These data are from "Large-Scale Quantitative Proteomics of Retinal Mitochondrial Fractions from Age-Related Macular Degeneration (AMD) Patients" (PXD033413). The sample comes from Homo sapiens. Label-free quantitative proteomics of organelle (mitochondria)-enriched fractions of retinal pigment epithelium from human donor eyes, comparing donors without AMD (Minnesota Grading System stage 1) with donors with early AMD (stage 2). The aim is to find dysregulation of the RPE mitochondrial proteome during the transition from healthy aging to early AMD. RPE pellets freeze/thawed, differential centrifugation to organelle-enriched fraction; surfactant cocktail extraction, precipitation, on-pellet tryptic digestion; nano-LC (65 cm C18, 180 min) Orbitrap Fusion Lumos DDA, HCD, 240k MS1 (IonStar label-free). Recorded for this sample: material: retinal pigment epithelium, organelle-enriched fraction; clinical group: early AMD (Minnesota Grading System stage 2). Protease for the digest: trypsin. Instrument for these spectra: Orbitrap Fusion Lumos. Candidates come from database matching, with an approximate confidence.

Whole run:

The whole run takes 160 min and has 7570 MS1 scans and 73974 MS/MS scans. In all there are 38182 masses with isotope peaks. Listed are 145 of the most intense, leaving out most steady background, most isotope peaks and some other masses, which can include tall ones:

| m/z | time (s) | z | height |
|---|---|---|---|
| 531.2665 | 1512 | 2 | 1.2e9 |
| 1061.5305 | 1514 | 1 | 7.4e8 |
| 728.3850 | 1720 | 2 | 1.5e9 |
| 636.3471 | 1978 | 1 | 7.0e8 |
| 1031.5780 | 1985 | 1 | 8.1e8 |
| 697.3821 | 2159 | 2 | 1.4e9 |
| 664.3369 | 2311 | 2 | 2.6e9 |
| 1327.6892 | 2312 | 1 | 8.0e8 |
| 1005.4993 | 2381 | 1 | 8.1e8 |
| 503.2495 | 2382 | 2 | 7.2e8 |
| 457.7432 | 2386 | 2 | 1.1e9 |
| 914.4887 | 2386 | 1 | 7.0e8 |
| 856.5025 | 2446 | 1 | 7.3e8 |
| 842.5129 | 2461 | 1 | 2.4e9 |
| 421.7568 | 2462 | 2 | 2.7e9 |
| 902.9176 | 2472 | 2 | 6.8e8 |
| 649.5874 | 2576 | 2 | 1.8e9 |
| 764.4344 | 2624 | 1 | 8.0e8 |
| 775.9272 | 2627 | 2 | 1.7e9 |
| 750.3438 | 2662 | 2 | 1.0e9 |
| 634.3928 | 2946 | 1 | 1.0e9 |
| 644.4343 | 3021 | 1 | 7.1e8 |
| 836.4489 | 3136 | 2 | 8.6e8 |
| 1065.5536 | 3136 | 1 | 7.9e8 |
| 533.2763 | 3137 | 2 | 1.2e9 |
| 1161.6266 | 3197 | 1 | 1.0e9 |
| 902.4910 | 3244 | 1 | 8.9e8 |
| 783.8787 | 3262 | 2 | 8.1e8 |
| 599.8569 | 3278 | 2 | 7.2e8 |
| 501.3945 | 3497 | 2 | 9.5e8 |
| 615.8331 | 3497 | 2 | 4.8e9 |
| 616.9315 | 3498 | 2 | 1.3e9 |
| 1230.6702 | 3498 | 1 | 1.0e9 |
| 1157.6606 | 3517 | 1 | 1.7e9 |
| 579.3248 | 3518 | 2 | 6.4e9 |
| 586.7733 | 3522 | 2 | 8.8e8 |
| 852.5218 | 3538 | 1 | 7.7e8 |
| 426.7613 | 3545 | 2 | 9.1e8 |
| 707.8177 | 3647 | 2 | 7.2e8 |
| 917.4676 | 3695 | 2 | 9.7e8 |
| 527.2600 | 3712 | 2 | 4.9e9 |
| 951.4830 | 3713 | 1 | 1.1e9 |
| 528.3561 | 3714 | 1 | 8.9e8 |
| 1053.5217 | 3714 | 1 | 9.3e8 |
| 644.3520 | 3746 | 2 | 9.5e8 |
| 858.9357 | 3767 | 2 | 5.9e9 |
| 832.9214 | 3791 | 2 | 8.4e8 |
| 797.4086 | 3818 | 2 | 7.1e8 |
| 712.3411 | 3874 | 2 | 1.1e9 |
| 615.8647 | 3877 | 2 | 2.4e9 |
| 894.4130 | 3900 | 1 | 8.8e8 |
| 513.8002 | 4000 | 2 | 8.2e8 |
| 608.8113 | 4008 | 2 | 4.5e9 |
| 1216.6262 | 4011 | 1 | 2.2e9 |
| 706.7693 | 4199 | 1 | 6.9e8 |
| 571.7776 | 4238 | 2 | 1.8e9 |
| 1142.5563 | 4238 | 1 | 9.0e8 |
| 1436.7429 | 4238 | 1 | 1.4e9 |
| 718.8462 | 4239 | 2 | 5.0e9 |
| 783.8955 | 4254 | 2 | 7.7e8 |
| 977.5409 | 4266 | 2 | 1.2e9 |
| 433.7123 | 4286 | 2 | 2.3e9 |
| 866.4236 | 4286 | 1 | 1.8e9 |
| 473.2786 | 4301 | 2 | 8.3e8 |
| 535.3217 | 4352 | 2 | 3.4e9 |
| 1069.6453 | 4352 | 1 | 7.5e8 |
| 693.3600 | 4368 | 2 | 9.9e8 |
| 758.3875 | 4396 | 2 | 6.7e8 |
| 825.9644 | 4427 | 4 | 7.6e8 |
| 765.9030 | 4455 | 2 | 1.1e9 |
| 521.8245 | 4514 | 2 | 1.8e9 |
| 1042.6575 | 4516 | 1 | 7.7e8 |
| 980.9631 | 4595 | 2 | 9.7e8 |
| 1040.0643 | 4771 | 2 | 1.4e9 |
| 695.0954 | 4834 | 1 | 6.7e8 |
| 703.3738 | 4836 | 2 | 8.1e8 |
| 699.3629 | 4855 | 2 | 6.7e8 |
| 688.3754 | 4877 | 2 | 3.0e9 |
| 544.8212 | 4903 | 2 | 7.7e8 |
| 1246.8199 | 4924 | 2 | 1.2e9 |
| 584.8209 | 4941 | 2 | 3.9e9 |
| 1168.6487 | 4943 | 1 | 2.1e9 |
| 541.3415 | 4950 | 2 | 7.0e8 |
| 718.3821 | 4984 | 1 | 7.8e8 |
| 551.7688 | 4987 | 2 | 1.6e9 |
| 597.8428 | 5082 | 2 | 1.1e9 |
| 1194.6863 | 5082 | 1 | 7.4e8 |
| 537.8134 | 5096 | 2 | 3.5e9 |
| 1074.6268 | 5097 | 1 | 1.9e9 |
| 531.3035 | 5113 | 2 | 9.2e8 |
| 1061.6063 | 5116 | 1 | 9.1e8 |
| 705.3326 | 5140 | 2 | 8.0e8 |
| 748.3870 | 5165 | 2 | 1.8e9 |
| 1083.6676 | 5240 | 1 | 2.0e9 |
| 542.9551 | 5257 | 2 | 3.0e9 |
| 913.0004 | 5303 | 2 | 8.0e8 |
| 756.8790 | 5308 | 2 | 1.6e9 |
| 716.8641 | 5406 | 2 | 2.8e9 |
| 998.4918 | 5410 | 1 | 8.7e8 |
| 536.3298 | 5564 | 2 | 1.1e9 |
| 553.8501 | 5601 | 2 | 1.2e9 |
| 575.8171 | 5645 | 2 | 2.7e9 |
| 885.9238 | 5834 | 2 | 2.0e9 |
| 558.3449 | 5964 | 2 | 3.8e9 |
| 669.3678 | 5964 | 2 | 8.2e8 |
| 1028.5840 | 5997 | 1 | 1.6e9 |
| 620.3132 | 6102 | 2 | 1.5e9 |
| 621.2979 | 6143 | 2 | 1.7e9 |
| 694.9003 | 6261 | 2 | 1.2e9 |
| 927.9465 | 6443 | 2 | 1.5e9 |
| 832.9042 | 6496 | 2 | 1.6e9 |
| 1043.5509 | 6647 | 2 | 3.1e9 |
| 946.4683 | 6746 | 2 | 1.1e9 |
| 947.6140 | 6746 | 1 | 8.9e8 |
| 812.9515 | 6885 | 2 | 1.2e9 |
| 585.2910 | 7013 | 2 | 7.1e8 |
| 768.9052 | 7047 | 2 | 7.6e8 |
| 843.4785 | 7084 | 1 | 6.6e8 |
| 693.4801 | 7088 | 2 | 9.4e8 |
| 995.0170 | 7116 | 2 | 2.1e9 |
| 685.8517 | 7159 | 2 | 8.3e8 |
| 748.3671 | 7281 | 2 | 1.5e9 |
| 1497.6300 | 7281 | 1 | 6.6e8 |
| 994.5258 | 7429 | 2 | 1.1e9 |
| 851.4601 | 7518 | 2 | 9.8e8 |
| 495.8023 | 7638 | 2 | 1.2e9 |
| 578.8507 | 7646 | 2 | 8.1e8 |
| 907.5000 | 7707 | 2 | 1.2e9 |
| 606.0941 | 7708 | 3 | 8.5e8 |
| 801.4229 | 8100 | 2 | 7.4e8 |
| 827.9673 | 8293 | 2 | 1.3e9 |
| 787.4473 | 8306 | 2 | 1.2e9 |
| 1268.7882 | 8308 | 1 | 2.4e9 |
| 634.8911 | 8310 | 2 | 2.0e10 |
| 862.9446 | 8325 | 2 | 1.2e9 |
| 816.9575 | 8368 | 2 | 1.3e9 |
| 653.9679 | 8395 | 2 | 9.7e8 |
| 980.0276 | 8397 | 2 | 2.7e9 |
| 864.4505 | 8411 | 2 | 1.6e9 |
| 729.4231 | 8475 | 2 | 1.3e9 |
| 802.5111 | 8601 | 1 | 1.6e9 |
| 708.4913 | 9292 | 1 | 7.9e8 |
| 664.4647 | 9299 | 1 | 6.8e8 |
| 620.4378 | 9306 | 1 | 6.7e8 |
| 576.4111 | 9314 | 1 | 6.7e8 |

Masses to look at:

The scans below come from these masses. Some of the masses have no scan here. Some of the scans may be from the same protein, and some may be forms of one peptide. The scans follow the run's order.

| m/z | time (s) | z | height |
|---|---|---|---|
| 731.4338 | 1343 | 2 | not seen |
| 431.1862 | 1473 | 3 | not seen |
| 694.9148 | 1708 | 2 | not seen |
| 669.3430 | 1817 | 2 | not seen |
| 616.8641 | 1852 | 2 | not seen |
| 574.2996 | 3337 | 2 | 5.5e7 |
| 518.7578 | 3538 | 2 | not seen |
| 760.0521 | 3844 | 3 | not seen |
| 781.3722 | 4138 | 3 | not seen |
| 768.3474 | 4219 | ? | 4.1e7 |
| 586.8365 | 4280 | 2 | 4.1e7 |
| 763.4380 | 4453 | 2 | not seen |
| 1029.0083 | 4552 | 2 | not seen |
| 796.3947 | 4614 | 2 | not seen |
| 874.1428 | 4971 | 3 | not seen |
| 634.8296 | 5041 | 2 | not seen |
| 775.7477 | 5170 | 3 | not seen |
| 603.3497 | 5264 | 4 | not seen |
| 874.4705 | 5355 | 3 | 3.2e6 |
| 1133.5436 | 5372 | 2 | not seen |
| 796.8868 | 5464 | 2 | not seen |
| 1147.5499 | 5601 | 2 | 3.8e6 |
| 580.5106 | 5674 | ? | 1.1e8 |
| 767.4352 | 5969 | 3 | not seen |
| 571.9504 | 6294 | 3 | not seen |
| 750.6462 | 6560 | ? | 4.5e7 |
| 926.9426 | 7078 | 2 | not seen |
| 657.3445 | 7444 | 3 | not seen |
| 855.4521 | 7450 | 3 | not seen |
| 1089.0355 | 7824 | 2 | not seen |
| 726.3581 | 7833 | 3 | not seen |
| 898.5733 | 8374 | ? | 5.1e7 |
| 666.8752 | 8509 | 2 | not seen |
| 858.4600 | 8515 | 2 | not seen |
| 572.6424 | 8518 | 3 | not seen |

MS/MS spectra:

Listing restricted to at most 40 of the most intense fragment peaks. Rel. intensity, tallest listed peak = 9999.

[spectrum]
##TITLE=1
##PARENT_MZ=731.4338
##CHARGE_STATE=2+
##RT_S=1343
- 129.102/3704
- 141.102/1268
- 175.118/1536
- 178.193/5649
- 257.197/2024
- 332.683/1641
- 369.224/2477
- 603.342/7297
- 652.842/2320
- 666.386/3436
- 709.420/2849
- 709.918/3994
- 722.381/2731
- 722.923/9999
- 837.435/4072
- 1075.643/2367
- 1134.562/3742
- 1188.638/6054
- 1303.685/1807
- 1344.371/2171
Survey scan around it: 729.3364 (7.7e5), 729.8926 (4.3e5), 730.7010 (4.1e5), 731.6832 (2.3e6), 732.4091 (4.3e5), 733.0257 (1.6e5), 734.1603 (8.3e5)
Proposed peptide: KKPNATRPVTPPR
P(correct): 90%
Matched peaks: 175.118 is y1, 257.197 is b2, 369.224 is y3, 603.342 is y11 2+, 666.386 is y6, 722.923 is prec-NH3 2+, 1075.643 is b10-H2O, 1188.638 is y11-NH3

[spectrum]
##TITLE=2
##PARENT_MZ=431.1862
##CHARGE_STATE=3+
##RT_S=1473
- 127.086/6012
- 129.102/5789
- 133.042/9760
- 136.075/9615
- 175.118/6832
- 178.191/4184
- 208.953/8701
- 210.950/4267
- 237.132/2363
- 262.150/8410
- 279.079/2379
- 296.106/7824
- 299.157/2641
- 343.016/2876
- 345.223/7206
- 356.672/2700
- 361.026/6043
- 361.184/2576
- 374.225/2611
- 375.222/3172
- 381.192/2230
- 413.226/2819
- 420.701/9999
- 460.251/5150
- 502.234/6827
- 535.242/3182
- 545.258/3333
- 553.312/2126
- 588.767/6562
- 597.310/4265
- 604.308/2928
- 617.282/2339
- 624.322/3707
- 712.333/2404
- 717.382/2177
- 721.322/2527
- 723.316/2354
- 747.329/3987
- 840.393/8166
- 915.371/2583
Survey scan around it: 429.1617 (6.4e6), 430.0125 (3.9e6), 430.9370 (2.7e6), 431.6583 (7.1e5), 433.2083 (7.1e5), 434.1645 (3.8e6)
Proposed peptide: GAC(+57.02)YGADHDLGR
P(correct): 99%
Matched peaks: 133.042 is Imm-C(cam), 136.075 is Imm-Y, 175.118 is y1, 299.157 is y5 2+, 345.223 is y3, 356.672 is y6 2+, 420.701 is y8 2+, 460.251 is y4, 502.234 is y9 2+, 597.310 is y5, 712.333 is y6, 840.393 is y8

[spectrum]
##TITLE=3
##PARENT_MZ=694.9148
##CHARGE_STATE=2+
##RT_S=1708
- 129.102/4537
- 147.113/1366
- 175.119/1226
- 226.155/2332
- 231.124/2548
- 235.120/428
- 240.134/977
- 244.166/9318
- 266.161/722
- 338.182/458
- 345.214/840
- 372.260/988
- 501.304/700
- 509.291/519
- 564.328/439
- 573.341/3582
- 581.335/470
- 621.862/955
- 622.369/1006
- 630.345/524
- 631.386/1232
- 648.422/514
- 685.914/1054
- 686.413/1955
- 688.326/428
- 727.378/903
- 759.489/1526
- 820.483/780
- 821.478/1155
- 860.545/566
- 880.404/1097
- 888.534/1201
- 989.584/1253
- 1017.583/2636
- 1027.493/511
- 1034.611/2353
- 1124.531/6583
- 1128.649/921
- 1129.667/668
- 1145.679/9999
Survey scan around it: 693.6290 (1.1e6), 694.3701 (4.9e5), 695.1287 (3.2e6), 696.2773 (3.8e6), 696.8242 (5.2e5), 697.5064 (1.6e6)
Proposed peptide: RLFTLKEEKPK
P(correct): 99%
Matched peaks: 129.102 is y1-H2O, 147.113 is y1, 226.155 is y2-H2O, 244.166 is y2, 372.260 is y3, 501.304 is y4, 509.291 is b8 2+, 564.328 is b9-H2O 2+, 573.341 is b9 2+, 621.862 is b10 2+, 622.369 is b10 2+ iso1, 630.345 is y5, 631.386 is b5, 685.914 is prec-H2O 2+, 686.413 is prec-NH3 2+, 759.489 is b6, 888.534 is b7, 989.584 is a8, 1017.583 is b8, 1128.649 is b9-NH3, 1145.679 is b9

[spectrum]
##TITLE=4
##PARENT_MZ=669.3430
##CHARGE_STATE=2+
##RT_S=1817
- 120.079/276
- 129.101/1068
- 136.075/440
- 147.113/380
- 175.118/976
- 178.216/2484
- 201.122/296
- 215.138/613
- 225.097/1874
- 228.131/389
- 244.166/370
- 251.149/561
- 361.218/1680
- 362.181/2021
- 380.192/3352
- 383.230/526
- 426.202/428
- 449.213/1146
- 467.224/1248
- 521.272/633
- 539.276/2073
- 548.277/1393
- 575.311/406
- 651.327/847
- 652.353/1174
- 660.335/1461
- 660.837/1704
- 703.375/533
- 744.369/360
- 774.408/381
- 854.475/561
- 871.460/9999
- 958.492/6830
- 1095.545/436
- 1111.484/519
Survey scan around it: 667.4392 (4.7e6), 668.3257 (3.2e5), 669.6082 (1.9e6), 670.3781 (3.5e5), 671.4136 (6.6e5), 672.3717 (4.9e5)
Proposed peptide: ELHSPAQVDVSR
P(correct): 99%
Matched peaks: 175.118 is y1, 215.138 is a2, 225.097 is HS internal, 251.149 is LH internal, 361.218 is y3, 362.181 is b3-H2O, 380.192 is b3, 449.213 is b4-H2O, 467.224 is b4, 539.276 is y10-H2O 2+, 548.277 is y10 2+, 575.311 is y5, 660.335 is prec-H2O 2+, 660.837 is prec-H2O 2+ iso1, 703.375 is y6, 774.408 is y7, 871.460 is y8, 958.492 is y9, 1095.545 is y10

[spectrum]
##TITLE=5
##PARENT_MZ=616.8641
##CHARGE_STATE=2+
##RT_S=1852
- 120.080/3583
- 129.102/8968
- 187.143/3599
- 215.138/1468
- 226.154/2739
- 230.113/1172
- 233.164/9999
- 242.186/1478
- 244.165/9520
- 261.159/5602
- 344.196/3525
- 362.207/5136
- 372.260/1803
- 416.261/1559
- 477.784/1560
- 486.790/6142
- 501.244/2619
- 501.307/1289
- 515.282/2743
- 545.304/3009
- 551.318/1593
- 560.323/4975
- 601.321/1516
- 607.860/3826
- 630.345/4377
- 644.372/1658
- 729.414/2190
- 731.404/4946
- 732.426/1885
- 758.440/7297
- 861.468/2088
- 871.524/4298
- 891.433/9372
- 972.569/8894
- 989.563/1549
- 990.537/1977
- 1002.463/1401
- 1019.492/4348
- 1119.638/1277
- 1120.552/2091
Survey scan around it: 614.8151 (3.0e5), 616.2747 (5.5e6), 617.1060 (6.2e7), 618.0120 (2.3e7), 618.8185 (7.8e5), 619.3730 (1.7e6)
Against scan 3, the neutral mass is about 156.10 Da lighter. The peaks in common include scan 3's y2, y3, y4 and y5. Shifted by that mass: that scan's b7 to 732.426 (b6 here), b8 to 861.468 (b7 here), b9 to 989.563 (b8 here).
Proposed peptide: LFTLKEEKPK
P(correct): 99%
Matched peaks: 120.080 is Imm-F, 129.102 is y1-H2O, 226.154 is y2-H2O, 233.164 is a2, 242.186 is LK internal, 244.165 is y2, 261.159 is b2, 344.196 is b3-H2O, 362.207 is b3, 372.260 is y3, 477.784 is y8-H2O 2+, 486.790 is y8 2+, 501.307 is y4, 515.282 is KEEK internal, 551.318 is y9-H2O 2+, 560.323 is y9 2+, 607.860 is prec-H2O 2+, 630.345 is y5, 732.426 is b6, 758.440 is y6, 861.468 is b7, 871.524 is y7, 972.569 is y8, 989.563 is b8, 1119.638 is y9
Further peaks fit a co-eluting peptide: ITQC(+57.02)SVEIQR, charge 2, m/z 617.31; its peaks: 215.138 is b2, 416.261 is y3, 545.304 is y4, 644.372 is y5, 731.404 is y6, 891.433 is y7, 1019.492 is y8

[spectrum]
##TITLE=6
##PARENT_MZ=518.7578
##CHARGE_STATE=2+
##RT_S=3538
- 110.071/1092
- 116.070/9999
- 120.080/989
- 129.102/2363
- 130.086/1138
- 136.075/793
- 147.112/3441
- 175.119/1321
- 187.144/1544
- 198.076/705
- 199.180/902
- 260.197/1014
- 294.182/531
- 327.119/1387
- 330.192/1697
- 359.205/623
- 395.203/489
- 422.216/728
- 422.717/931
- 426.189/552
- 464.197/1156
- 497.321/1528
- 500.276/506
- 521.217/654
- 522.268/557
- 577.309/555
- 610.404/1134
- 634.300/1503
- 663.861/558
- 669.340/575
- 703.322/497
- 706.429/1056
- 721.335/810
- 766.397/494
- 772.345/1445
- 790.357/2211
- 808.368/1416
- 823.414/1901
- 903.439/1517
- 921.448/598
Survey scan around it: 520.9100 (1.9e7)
Proposed peptide: YYHGLSSLP
P(correct): 99%
Matched peaks: 110.071 is Imm-H, 116.070 is y1, 136.075 is Imm-Y, 395.203 is HGLS internal, 464.197 is b3, 521.217 is b4, 634.300 is b5, 703.322 is b6-H2O, 721.335 is b6, 790.357 is b7-H2O, 808.368 is b7, 903.439 is b8-H2O, 921.448 is b8

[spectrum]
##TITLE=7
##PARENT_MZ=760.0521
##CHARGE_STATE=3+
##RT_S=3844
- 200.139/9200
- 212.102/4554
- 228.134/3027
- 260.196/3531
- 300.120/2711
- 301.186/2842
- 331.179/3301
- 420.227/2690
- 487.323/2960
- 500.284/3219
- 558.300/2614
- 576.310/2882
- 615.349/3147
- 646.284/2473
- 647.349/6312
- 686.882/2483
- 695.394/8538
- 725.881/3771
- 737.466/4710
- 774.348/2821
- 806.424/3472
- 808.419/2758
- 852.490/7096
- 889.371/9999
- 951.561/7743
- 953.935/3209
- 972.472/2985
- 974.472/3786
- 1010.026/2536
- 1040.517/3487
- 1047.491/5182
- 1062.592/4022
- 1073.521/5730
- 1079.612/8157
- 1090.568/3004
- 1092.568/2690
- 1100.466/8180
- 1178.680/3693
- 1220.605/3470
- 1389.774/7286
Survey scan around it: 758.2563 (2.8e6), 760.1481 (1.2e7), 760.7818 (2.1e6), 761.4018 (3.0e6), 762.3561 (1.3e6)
Proposed peptide: AKMDAEQDPNVQVDHLNLLK
P(correct): 99%
Matched peaks: 200.139 is b2, 212.102 is PN internal, 228.134 is VQ internal, 260.196 is y2, 331.179 is b3, 487.323 is y4, 646.284 is b6, 686.882 is y12-NH3 2+, 695.394 is y12 2+, 737.466 is y6, 774.348 is b7, 808.419 is y14-NH3 2+, 852.490 is y7, 889.371 is b8, 951.561 is y8, 1062.592 is y9-NH3, 1079.612 is y9, 1100.466 is b10, 1178.680 is y10, 1389.774 is y12

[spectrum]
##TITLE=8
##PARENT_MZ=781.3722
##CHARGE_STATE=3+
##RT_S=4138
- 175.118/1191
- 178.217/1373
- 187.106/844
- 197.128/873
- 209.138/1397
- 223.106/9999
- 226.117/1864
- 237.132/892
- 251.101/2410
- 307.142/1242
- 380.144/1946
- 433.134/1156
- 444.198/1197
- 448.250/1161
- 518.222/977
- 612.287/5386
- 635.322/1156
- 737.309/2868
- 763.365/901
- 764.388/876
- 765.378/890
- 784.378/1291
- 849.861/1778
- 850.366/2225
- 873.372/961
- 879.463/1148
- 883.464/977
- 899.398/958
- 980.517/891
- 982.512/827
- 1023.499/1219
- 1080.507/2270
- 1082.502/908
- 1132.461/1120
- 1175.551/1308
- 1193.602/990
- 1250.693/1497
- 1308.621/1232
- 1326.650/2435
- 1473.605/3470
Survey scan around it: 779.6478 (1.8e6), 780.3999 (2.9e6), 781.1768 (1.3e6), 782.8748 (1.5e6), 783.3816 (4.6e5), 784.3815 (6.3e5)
Proposed peptide: SYEIDVQAQDLGPNSIPAHC(+57.02)K
P(correct): 90%
Matched peaks: 223.106 is a2, 251.101 is b2, 307.142 is y2, 380.144 is b3, 444.198 is y3, 612.287 is y5, 1023.499 is y9, 1080.507 is y10, 1132.461 is b10-NH3, 1193.602 is y11, 1308.621 is y12

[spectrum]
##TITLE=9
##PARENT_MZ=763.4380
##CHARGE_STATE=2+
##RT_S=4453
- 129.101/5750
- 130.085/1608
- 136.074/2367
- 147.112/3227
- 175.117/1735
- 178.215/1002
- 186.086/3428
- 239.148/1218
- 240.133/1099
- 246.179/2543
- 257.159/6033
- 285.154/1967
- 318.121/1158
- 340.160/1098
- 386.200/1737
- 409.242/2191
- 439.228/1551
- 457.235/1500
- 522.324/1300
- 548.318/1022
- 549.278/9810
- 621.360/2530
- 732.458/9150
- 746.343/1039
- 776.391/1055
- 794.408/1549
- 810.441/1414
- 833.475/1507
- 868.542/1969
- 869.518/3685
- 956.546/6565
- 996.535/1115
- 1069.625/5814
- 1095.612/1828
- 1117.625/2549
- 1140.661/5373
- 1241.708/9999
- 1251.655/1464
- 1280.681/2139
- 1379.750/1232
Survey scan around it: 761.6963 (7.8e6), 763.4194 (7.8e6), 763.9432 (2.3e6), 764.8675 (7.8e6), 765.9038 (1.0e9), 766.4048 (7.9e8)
Proposed peptide: GAGVTALSHPLLYVK
P(correct): 99%
Matched peaks: 129.101 is y1-H2O, 130.085 is y1-NH3, 136.074 is Imm-Y, 147.112 is y1, 186.086 is b3, 246.179 is y2, 257.159 is a4, 285.154 is b4, 386.200 is b5, 409.242 is y3, 439.228 is b6-H2O, 457.235 is b6, 522.324 is y4, 621.360 is y11 2+, 732.458 is y6, 776.391 is b9-H2O, 794.408 is b9, 869.518 is y7, 956.546 is y8, 1069.625 is y9, 1117.625 is b12, 1140.661 is y10, 1241.708 is y11, 1280.681 is b13, 1379.750 is b14

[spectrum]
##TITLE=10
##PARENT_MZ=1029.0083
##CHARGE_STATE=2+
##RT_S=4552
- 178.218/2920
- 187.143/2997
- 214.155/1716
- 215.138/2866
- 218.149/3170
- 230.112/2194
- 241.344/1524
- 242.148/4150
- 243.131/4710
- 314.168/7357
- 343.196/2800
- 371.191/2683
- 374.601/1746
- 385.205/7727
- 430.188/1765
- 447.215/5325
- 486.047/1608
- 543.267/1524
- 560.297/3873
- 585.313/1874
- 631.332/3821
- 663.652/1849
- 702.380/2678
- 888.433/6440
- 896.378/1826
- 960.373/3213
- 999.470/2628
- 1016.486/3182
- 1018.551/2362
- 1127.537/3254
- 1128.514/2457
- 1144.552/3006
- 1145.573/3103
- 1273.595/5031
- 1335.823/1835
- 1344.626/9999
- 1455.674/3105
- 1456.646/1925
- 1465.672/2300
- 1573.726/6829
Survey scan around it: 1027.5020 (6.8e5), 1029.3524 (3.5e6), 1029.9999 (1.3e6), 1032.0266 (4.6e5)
Proposed peptide: not identified

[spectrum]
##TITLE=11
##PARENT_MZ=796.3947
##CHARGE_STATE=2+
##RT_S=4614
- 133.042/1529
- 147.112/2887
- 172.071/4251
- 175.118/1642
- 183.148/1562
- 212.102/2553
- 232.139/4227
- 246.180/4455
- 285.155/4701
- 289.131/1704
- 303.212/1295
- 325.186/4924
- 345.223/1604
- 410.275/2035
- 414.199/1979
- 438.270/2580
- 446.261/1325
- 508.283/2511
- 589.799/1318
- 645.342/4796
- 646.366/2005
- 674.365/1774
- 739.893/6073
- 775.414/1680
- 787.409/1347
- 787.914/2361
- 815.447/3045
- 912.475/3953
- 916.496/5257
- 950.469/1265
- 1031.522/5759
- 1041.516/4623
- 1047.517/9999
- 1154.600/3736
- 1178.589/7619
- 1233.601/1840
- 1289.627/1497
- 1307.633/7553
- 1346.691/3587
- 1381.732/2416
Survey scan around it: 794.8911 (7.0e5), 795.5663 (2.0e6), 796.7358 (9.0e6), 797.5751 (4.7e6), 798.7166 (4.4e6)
Proposed peptide: NGLEFDTGIHYIGR
P(correct): 99%
Matched peaks: 172.071 is b2, 175.118 is y1, 232.139 is y2, 285.155 is b3, 345.223 is y3, 414.199 is b4, 508.283 is y4, 589.799 is y10 2+, 645.342 is y5, 815.447 is y7, 916.496 is y8, 1031.522 is y9, 1178.589 is y10, 1289.627 is y11-H2O, 1307.633 is y11
Further peaks fit a co-eluting peptide: LPNLLEHESLAEVK, charge 2, m/z 796.44; its peaks: 147.112 is y1, 246.180 is y2, 325.186 is b3, 438.270 is b4, 446.261 is y4, 775.414 is y7, 912.475 is y8, 1041.516 is y9, 1154.600 is y10, 1346.691 is b12, 1381.732 is y12

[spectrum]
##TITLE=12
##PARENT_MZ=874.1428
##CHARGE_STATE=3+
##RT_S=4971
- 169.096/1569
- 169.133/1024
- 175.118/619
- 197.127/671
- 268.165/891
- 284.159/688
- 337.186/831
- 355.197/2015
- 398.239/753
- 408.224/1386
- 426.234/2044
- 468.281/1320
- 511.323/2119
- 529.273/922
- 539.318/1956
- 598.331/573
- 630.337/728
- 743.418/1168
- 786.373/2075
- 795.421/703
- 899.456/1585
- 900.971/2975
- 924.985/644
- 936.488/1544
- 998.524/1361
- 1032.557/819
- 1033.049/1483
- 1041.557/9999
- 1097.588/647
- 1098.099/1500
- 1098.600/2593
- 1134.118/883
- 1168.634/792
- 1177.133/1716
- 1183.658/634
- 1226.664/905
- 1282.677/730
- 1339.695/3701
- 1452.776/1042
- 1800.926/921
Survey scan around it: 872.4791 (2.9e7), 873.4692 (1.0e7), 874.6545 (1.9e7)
Proposed peptide: APVSALPLAPNHLGGGAVVLGAESHASK
P(correct): 99%
Matched peaks: 169.096 is b2, 169.133 is PV-CO internal, 197.127 is PV internal, 268.165 is b3, 284.159 is PVS internal, 337.186 is b4-H2O, 355.197 is b4, 398.239 is a5, 408.224 is b5-H2O, 426.234 is b5, 468.281 is PVSAL internal, 511.323 is a6, 529.273 is y5, 539.318 is b6, 630.337 is PLAPNH internal, 786.373 is y8, 795.421 is y17 2+, 899.456 is y9, 900.971 is y19 2+, 936.488 is y20 2+, 998.524 is y10, 1032.557 is y22-H2O 2+, 1033.049 is y22-NH3 2+, 1041.557 is y22 2+, 1097.588 is y11, 1098.099 is y23 2+, 1098.600 is y23 2+ iso1, 1168.634 is b12, 1177.133 is y25 2+, 1226.664 is y26 2+, 1282.677 is y14, 1339.695 is y15, 1800.926 is y19

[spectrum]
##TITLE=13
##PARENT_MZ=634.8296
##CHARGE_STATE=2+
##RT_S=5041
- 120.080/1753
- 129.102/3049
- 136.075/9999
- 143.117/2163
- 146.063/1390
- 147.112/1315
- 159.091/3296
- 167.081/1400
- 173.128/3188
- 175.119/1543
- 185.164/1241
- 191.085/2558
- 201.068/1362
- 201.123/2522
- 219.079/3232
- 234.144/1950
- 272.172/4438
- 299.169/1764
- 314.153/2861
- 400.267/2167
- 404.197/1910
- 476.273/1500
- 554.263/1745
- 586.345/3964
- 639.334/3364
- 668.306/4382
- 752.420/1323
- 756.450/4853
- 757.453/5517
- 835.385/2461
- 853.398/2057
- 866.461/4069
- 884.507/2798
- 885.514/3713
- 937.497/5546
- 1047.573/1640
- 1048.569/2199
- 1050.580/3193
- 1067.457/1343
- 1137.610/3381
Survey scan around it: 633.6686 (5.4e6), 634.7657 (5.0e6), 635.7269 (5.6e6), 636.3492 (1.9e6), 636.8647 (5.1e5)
Proposed peptide: MSLANIYLESK
P(correct): 99%
Matched peaks: 129.102 is y1-H2O, 136.075 is Imm-Y, 147.112 is y1, 191.085 is a2, 201.068 is b2-H2O, 219.079 is b2, 234.144 is y2, 299.169 is LAN internal, 314.153 is b3-H2O, 476.273 is y4, 639.334 is y5, 752.420 is y6, 866.461 is y7, 937.497 is y8, 1050.580 is y9, 1137.610 is y10

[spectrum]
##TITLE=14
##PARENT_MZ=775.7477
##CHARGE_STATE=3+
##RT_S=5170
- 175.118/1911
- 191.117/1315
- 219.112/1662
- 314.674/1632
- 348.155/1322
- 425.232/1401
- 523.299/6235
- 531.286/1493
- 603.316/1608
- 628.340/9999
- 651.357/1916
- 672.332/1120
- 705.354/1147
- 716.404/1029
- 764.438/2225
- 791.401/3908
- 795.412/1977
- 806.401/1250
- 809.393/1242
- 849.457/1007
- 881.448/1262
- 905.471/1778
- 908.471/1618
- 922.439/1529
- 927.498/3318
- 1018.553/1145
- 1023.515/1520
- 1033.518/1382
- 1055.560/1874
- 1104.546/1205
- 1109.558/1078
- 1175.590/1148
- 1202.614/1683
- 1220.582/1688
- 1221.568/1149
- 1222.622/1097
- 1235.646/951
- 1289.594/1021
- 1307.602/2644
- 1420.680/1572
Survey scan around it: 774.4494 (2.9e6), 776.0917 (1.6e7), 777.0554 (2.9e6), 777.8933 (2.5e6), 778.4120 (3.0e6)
Proposed peptide: KNLVEQHIQDIVVHYTFNK
P(correct): 90%
Matched peaks: 425.232 is b7 2+, 603.316 is b10 2+, 672.332 is y5, 809.393 is y6, 849.457 is b7, 1235.646 is y10

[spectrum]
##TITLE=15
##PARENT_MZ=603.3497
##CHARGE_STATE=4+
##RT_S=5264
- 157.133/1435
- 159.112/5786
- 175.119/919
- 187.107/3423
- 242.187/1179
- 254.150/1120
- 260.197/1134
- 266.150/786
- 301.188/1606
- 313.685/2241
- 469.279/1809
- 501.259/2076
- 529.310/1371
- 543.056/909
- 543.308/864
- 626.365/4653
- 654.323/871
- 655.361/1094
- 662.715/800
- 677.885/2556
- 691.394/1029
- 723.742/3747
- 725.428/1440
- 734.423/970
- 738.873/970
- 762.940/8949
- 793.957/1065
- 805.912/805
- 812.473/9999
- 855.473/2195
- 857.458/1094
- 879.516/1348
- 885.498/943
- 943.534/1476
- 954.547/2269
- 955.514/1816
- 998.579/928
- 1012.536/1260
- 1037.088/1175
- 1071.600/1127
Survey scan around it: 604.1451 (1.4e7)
Proposed peptide: not identified

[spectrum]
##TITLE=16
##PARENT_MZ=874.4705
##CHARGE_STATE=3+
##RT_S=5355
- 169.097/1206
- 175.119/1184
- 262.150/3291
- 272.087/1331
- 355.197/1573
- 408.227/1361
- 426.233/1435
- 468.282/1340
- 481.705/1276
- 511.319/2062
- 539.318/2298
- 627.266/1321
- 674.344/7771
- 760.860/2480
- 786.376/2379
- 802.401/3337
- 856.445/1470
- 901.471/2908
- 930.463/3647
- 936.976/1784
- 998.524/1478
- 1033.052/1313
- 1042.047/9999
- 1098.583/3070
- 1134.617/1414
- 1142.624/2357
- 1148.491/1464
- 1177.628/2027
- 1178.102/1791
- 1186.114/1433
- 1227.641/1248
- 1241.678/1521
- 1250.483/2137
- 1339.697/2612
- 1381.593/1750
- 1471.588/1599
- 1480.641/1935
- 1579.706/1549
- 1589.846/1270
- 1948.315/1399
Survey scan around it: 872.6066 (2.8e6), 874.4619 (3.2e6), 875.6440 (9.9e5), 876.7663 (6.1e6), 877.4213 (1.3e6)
Compared with scan 12, the neutral mass is about 0.98 Da heavier. Recurring here: scan 12's b2, b4, b5, b6, y8, y10 and y15. Shifted by that mass, divided by the ion's charge: that scan's y19 2+ to 901.471, y20 2+ to 936.976, y22 2+ to 1042.047, y23 2+ to 1098.583, y25 2+ to 1177.628.
Proposed peptide: APVSALPLAPN(+0.98)HLGGGAVVLGAESHASK
P(correct): 85%
Matched peaks: 169.097 is b2, 355.197 is b4, 408.227 is b5-H2O, 426.233 is b5, 468.282 is PVSAL internal, 539.318 is b6, 786.376 is y8, 901.471 is y19 2+, 936.976 is y20 2+, 998.524 is y10, 1033.052 is y22-H2O 2+, 1042.047 is y22 2+, 1098.583 is y23 2+, 1177.628 is y25 2+, 1186.114 is b26-NH3 2+, 1339.697 is y15, 1589.846 is y17

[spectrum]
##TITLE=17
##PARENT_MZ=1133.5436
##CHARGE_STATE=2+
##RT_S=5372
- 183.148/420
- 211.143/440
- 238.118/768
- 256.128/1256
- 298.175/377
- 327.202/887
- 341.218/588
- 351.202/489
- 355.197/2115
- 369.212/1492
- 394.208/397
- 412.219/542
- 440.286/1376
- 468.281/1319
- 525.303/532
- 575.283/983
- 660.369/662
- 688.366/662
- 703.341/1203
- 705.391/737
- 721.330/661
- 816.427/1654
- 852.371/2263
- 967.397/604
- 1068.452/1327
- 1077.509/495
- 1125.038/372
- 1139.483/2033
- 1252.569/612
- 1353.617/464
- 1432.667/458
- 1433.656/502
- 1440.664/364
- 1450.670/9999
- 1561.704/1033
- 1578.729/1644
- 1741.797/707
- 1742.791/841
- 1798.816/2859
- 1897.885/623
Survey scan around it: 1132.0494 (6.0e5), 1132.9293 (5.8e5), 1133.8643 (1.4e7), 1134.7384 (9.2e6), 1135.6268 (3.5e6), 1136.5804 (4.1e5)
Proposed peptide: IPSAVGYQPTLATDMGTMQER
P(correct): 99%
Matched peaks: 183.148 is a2, 211.143 is b2, 238.118 is PSA-H2O internal, 256.128 is PSA internal, 298.175 is b3, 341.218 is a4, 351.202 is b4-H2O, 355.197 is PSAV internal, 369.212 is b4, 412.219 is PSAVG internal, 440.286 is a5, 468.281 is b5, 525.303 is b6, 575.283 is PSAVGY internal, 660.369 is a7, 688.366 is b7, 721.330 is y6, 816.427 is b8, 852.371 is y7, 967.397 is y8, 1068.452 is y9, 1125.038 is prec-NH3 2+, 1139.483 is y10, 1252.569 is y11, 1353.617 is y12, 1432.667 is y13-H2O, 1433.656 is y13-NH3, 1450.670 is y13, 1561.704 is y14-NH3, 1578.729 is y14, 1741.797 is y15, 1742.791 is y15 iso1, 1798.816 is y16, 1897.885 is y17

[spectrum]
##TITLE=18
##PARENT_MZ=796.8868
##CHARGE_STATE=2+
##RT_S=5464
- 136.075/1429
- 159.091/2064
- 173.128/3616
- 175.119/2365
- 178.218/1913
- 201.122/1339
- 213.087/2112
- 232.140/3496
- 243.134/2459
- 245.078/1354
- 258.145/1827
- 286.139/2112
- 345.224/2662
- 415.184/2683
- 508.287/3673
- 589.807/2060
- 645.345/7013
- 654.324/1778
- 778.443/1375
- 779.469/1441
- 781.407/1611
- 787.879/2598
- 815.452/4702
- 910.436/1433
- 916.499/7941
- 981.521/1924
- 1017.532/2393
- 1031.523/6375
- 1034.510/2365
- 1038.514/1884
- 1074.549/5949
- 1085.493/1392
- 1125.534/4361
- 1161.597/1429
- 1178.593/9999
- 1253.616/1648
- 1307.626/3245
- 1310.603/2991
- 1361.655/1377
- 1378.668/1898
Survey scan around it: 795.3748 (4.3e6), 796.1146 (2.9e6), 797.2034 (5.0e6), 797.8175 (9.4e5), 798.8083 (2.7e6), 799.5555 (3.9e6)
Relative to scan 11, this peptide measures about 0.98 Da heavier. Recurring here: that scan's y4, y5, y7, y8, y9, y10, y10 2+ and y11. Shifted by that mass: that scan's b3 to 286.139, b4 to 415.184.
Proposed peptide: N(+0.98)GLEFDTGIHYIGR
P(correct): 98%
Matched peaks: 136.075 is Imm-Y, 175.119 is y1, 232.140 is y2, 243.134 is LE internal, 258.145 is a3, 286.139 is b3, 345.224 is y3, 415.184 is b4, 508.287 is y4, 589.807 is y10 2+, 645.345 is y5, 654.324 is y11 2+, 787.879 is prec-H2O 2+, 815.452 is y7, 916.499 is y8, 1031.523 is y9, 1085.493 is b10, 1178.593 is y10, 1307.626 is y11

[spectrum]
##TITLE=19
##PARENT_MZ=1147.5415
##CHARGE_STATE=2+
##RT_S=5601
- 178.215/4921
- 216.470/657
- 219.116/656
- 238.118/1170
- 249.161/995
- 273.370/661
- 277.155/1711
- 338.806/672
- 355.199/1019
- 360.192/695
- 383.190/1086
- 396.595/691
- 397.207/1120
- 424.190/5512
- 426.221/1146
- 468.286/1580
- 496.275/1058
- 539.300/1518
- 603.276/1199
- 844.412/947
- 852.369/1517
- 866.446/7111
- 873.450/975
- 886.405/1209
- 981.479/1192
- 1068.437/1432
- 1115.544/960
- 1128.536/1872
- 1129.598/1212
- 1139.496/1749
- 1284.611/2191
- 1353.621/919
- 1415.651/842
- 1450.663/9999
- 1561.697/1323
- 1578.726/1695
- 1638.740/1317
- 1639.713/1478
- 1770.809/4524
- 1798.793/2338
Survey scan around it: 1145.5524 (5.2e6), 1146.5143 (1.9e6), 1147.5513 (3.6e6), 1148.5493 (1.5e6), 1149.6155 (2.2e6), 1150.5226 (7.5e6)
Proposed peptide: (+27.99)-IPSAVGYQPTLATDMGTMQER
P(correct): 20%
Competing matches: IPS(+27.99)AVGYQPTLATDMGTMQER, probability 15%
Matched peaks (best match): 355.199 is PSAV internal, 397.207 is b4, 496.275 is b5, 844.412 is b8, 852.369 is y7, 1068.437 is y9, 1139.496 is y10, 1353.621 is y12, 1450.663 is y13, 1561.697 is y14-NH3, 1578.726 is y14, 1798.793 is y16

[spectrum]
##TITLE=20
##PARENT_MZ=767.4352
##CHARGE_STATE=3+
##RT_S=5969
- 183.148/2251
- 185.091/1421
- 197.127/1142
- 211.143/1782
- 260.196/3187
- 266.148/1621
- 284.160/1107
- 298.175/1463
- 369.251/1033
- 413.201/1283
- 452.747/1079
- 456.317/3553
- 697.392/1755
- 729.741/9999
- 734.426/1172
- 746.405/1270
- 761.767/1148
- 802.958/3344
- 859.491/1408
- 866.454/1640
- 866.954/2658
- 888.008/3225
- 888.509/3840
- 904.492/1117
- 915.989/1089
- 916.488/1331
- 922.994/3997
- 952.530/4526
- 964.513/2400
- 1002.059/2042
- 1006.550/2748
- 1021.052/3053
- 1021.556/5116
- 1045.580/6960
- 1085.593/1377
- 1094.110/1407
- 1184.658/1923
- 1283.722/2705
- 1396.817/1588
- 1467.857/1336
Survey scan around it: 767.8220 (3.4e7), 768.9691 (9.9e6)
Proposed peptide: LPSVEGLHAIVVSDRDGVPVIK
P(correct): 99%
Matched peaks: 183.148 is a2, 185.091 is PS internal, 197.127 is VP internal, 211.143 is b2, 260.196 is y2, 266.148 is PSV-H2O internal, 284.160 is PSV internal, 298.175 is b3, 413.201 is PSVE internal, 452.747 is b9 2+, 456.317 is y4, 697.392 is y20 3+, 729.741 is y21 3+, 734.426 is y14 2+, 761.767 is prec-NH3 3+, 802.958 is y15 2+, 859.491 is y16 2+, 888.008 is y17 2+, 888.509 is y17 2+ iso1, 904.492 is b9, 922.994 is b18 2+, 952.530 is y18 2+, 1002.059 is y19 2+, 1021.052 is b20 2+, 1021.556 is b20 2+ iso1, 1045.580 is y20 2+, 1085.593 is y10, 1094.110 is y21 2+, 1184.658 is y11, 1283.722 is y12, 1396.817 is y13, 1467.857 is y14

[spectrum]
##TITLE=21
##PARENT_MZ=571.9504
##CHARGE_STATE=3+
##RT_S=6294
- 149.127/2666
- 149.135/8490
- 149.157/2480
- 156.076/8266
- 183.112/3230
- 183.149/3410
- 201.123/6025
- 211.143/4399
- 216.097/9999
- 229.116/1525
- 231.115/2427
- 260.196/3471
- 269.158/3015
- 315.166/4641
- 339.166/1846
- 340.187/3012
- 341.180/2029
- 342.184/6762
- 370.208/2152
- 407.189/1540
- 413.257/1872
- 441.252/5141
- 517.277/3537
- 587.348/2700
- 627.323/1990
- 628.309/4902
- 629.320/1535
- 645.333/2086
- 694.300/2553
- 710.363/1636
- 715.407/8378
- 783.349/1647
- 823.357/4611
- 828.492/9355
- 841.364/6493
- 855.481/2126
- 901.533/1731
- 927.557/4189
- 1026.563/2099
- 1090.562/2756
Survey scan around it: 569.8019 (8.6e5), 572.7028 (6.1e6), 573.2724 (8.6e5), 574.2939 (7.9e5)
Proposed peptide: EVQMHSFPLQFTLH
P(correct): 99%
Matched peaks: 156.076 is y1, 201.123 is a2, 229.116 is b2, 269.158 is y2, 339.166 is b3-H2O, 370.208 is y3, 517.277 is y4, 627.323 is y5-H2O, 628.309 is y5-NH3, 645.333 is y5, 694.300 is b6-H2O, 841.364 is b7-H2O, 855.481 is y7

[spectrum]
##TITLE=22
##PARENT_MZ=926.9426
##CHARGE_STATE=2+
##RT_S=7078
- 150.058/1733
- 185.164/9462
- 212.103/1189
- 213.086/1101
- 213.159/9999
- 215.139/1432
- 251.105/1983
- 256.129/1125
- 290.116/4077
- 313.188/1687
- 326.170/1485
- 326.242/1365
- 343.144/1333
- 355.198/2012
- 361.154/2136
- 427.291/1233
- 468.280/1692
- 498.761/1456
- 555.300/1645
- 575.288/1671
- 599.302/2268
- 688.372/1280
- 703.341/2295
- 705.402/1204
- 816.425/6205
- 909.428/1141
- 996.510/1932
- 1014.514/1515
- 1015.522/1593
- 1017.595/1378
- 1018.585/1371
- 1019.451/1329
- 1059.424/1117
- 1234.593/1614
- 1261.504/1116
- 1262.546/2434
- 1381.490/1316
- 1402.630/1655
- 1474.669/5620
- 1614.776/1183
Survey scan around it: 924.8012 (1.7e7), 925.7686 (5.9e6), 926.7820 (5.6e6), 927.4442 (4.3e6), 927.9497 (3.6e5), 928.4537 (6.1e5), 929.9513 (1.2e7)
Relative to scan 17, the neutral mass is about 413.20 Da lighter. Shared peaks include scan 17's b5, b7 and b8.
Proposed peptide: IPSAVGYQPTLATDMGTM
P(correct): 90%
Matched peaks: 150.058 is y1, 251.105 is y2, 256.129 is PSA internal, 290.116 is y3-H2O, 355.198 is PSAV internal, 468.280 is b5, 599.302 is PTLATD internal, 688.372 is b7, 816.425 is b8, 996.510 is b10-H2O, 1014.514 is b10, 1015.522 is b10 iso1, 1019.451 is y10-H2O

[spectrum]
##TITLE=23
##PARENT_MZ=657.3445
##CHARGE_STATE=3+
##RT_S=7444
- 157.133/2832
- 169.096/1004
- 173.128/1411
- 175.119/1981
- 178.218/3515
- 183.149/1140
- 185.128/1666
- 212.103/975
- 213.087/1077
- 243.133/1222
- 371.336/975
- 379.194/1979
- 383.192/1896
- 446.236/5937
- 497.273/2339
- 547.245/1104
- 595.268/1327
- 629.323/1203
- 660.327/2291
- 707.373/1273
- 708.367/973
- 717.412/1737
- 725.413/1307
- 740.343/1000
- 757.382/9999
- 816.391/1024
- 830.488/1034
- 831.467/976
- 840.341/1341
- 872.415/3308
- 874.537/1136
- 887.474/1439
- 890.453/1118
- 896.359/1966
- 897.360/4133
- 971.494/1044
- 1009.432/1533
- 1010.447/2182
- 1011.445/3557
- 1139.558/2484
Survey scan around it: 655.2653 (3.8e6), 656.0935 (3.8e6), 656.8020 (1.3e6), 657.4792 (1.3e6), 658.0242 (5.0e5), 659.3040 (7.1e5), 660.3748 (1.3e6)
Proposed peptide: AIAELGIYPAVDPLD(-18.01)STSR
P(correct): 45%
Competing matches: AIAELGIYPAVDPLDST(-18.01)SR, probability 15%; AIAELGIYPAVDPLDSTS(-18.01)R, probability 15%; AIAELGIYPAVDPLDS(-18.01)TSR, probability 15%
Matched peaks (best match): 157.133 is a2, 175.119 is y1, 185.128 is b2, 379.194 is y7 2+, 383.192 is PAVD internal, 547.245 is y5, 660.327 is y6, 708.367 is y13 2+, 740.343 is y7-NH3, 757.382 is y7, 831.467 is b8, 872.415 is y8, 971.494 is y9, 1139.558 is y11

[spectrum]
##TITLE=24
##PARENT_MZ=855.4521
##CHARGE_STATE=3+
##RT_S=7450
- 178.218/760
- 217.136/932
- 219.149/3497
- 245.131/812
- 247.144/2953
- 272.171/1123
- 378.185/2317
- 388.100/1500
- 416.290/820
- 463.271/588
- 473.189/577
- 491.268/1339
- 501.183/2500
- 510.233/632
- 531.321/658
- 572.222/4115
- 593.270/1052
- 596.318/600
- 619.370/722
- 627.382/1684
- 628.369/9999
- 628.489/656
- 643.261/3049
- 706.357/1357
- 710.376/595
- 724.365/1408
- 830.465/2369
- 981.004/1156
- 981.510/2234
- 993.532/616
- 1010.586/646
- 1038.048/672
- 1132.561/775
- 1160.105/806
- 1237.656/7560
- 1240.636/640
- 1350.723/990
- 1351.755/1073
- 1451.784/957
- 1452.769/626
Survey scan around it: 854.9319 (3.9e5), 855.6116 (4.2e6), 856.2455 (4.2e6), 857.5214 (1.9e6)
Proposed peptide: FVMLLPSSTHTIPFYPNPLHPR
P(correct): 99%
Matched peaks: 219.149 is a2, 247.144 is b2, 272.171 is y2, 378.185 is b3, 463.271 is a4, 491.268 is b4, 510.233 is PSSTH internal, 619.370 is y5, 830.465 is y7, 981.004 is y17 2+, 981.510 is y17 2+ iso1, 993.532 is y8, 1237.656 is y10, 1350.723 is y11, 1451.784 is y12

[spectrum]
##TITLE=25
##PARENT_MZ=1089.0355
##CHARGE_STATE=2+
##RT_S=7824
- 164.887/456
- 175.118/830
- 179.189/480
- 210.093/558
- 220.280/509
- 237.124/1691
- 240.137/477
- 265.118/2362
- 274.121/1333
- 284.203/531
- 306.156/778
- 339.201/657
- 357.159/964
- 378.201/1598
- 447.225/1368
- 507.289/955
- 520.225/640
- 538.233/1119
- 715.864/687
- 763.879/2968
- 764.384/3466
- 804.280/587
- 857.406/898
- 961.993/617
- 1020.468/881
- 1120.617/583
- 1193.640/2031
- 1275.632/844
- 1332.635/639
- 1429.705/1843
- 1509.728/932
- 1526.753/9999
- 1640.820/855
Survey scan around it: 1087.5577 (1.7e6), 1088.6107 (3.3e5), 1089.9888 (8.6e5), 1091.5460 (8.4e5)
Proposed peptide: TYIC(+57.02)LPPAQLYHWVEMR
P(correct): 99%
Matched peaks: 175.118 is y1, 237.124 is a2, 265.118 is b2, 274.121 is IC(+57.02) internal, 306.156 is y2, 378.201 is b3, 507.289 is PPAQL internal, 520.225 is b4-H2O, 538.233 is b4, 763.879 is y12 2+, 764.384 is y12 2+ iso1, 857.406 is y6, 1020.468 is y7, 1429.705 is y11, 1509.728 is y12-NH3, 1526.753 is y12

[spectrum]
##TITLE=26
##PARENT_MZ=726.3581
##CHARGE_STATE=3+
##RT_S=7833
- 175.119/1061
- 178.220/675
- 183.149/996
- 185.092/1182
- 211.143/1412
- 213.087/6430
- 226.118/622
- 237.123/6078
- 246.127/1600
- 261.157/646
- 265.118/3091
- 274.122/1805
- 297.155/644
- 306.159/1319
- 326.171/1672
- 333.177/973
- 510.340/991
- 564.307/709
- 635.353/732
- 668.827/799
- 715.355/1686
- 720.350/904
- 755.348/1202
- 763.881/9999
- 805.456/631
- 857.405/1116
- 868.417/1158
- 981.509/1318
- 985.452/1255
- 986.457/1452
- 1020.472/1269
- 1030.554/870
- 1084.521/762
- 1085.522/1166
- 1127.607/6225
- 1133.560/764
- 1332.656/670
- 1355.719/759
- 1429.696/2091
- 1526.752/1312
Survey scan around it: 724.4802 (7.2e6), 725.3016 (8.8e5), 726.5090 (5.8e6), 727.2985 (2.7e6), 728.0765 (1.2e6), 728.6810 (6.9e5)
Same neutral mass as scan 25, in a different charge state and at about the same time. The peaks in common include scan 25's b2, y1, y2, y6, y7, y11, y12 and y12 2+.
Proposed peptide: TYIC(+57.02)LPPAQLYHWVEMR
P(correct): 99%
Matched peaks: 175.119 is y1, 183.149 is LP-CO internal, 211.143 is LP internal, 237.123 is a2, 246.127 is IC(+57.02)-CO internal, 265.118 is b2, 274.122 is IC(+57.02) internal, 297.155 is PAQ internal, 306.159 is y2, 715.355 is y11 2+, 720.350 is y5, 763.881 is y12 2+, 857.405 is y6, 1020.472 is y7, 1133.560 is y8, 1332.656 is y10, 1429.696 is y11, 1526.752 is y12

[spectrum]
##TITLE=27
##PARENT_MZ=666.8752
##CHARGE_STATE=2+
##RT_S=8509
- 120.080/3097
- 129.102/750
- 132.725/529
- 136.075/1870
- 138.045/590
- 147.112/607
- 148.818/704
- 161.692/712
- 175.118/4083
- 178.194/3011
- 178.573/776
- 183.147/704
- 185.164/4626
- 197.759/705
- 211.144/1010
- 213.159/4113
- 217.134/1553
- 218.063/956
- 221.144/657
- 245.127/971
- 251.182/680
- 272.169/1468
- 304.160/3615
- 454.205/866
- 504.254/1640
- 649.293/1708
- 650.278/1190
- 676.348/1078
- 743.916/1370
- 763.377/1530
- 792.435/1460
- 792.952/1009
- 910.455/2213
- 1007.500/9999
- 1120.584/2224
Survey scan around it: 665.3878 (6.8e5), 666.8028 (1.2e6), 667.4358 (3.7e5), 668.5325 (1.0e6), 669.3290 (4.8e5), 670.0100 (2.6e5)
Proposed peptide: IVLPFSFAWPR
P(correct): 99%
Matched peaks: 120.080 is Imm-F, 175.118 is y1, 183.147 is LP-CO internal, 185.164 is a2, 211.144 is LP internal, 213.159 is b2, 217.134 is PF-CO internal, 245.127 is PF internal, 272.169 is y2, 504.254 is y8 2+, 676.348 is y5, 763.377 is y6, 910.455 is y7, 1007.500 is y8, 1120.584 is y9

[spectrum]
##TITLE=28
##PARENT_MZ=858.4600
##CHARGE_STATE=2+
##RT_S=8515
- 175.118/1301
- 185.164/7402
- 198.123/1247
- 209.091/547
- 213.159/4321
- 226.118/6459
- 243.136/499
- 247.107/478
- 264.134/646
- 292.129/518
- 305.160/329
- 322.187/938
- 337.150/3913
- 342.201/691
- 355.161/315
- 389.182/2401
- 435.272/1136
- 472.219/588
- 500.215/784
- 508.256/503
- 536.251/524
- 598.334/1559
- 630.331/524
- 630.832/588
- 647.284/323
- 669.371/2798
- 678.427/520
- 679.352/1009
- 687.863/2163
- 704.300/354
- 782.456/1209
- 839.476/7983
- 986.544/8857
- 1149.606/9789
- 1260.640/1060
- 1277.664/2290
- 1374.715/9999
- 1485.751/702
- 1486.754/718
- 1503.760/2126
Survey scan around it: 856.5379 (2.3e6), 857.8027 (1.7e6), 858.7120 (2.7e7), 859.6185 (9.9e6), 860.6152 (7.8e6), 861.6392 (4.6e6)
Proposed peptide: VIEPQYFGLAYLFR
P(correct): 99%
Matched peaks: 175.118 is y1, 185.164 is a2, 198.123 is PQ-CO internal, 213.159 is b2, 226.118 is PQ internal, 243.136 is IE internal, 264.134 is QY-CO internal, 292.129 is QY internal, 305.160 is y2-NH3, 322.187 is y2, 337.150 is EPQ-H2O internal, 342.201 is b3, 355.161 is EPQ internal, 389.182 is PQY internal, 435.272 is y3, 536.251 is PQYF internal, 598.334 is y4, 669.371 is y5, 679.352 is y11-NH3 2+, 687.863 is y11 2+, 782.456 is y6, 839.476 is y7, 986.544 is y8, 1149.606 is y9, 1260.640 is y10-NH3, 1277.664 is y10, 1374.715 is y11, 1485.751 is y12-H2O, 1486.754 is y12-H2O iso1, 1503.760 is y12

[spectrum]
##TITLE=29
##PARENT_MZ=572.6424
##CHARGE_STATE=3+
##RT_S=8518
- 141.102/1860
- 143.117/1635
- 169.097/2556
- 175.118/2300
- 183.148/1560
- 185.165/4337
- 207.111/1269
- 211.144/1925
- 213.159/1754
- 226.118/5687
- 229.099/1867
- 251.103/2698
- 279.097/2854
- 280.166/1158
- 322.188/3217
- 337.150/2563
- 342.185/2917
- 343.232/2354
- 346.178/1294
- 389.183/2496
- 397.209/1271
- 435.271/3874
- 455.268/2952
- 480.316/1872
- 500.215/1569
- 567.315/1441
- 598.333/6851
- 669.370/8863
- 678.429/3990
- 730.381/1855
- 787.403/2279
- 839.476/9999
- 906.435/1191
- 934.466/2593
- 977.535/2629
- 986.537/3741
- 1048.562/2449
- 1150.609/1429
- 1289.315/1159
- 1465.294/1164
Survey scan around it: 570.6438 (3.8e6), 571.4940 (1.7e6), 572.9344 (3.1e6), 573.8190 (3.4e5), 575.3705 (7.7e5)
The same neutral mass as scan 28, at another charge and at about the same time. The peaks in common include scan 28's b2, y1, y2, y3, y4, y5, y7 and y8.
Proposed peptide: VIEPQYFGLAYLFR
P(correct): 99%
Matched peaks: 175.118 is y1, 185.165 is a2, 213.159 is b2, 226.118 is PQ internal, 322.188 is y2, 389.183 is PQY internal, 435.271 is y3, 567.315 is b5, 598.333 is y4, 669.370 is y5, 730.381 is b6, 839.476 is y7, 934.466 is b8, 986.537 is y8

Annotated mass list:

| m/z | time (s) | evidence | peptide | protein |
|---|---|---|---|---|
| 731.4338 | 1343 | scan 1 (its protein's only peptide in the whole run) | KKPNATRPVTPPR | PPP1CC (rests on one peptide) |
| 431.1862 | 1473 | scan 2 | GAC(+57.02)YGADHDLGR | RETSAT |
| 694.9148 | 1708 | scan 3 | RLFTLKEEKPK | ARL6IP1 |
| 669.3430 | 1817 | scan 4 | ELHSPAQVDVSR | POMT1 |
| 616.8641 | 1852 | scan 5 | LFTLKEEKPK | ARL6IP1 |
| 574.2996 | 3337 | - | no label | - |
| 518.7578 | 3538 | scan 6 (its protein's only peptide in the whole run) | YYHGLSSLP | CHCHD10 (rests on one peptide) |
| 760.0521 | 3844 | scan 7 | AKMDAEQDPNVQVDHLNLLK | NUCB1 |
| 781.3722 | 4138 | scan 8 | SYEIDVQAQDLGPNSIPAHC(+57.02)K | PCDH18 |
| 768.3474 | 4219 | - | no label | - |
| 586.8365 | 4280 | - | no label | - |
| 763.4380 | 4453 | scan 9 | GAGVTALSHPLLYVK | MTCH1 |
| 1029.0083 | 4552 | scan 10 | no label | - |
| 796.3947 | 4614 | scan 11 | NGLEFDTGIHYIGR | RETSAT |
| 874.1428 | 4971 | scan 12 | APVSALPLAPNHLGGGAVVLGAESHASK | STX5 |
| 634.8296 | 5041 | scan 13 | MSLANIYLESK | GPR137B |
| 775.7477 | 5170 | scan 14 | KNLVEQHIQDIVVHYTFNK | RPN1 |
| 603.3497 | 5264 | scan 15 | no label | - |
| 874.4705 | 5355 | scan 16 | APVSALPLAPN(+0.98)HLGGGAVVLGAESHASK | STX5 |
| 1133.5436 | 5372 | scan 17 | IPSAVGYQPTLATDMGTMQER | ATP5F1B |
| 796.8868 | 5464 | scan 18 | N(+0.98)GLEFDTGIHYIGR | RETSAT |
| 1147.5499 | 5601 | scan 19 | (+27.99)-IPSAVGYQPTLATDMGTMQER (only a guess) | ATP5F1B, if the peptide is right |
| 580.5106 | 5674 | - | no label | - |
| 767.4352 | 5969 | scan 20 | LPSVEGLHAIVVSDRDGVPVIK | LAMTOR3 |
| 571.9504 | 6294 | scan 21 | EVQMHSFPLQFTLH | LRPPRC |
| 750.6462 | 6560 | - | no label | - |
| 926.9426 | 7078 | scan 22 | IPSAVGYQPTLATDMGTM | ATP5F1B |
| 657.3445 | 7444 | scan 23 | AIAELGIYPAVDPLD(-18.01)STSR (site uncertain) | ATP5F1B |
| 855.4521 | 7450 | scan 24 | FVMLLPSSTHTIPFYPNPLHPR | FBXO7 |
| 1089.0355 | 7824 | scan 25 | TYIC(+57.02)LPPAQLYHWVEMR | OPA3 |
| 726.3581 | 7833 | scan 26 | TYIC(+57.02)LPPAQLYHWVEMR | OPA3 |
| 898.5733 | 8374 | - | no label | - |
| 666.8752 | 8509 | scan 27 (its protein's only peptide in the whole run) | IVLPFSFAWPR | JAG1 (rests on one peptide) |
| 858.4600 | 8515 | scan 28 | VIEPQYFGLAYLFR | LRPPRC |
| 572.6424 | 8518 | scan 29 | VIEPQYFGLAYLFR | LRPPRC |

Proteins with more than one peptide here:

- Scans 2, 11 and 18: 2 peptides of All-trans-retinol 13,14-reductase (RETSAT, Q6NUM9). These scans cover residues 112-125 and 532-543 of its 610 residues.
- Scans 3 and 5: 2 peptides of ADP-ribosylation factor-like protein 6-interacting protein 1 (ARL6IP1, Q15041). These scans cover residues 125-135 of its 203 residues.
- Scans 17, 22 and 23: 3 peptides of ATP synthase F(1) complex subunit beta, mitochondrial (ATP5F1B, P06576). These scans cover residues 325-345 and 388-406 of its 529 residues. Scan 19 may belong here too.
- Scans 21, 28 and 29: 2 peptides of Leucine-rich PPR motif-containing protein, mitochondrial (LRPPRC, P42704). These scans cover residues 399-412 and 1210-1223 of its 1394 residues.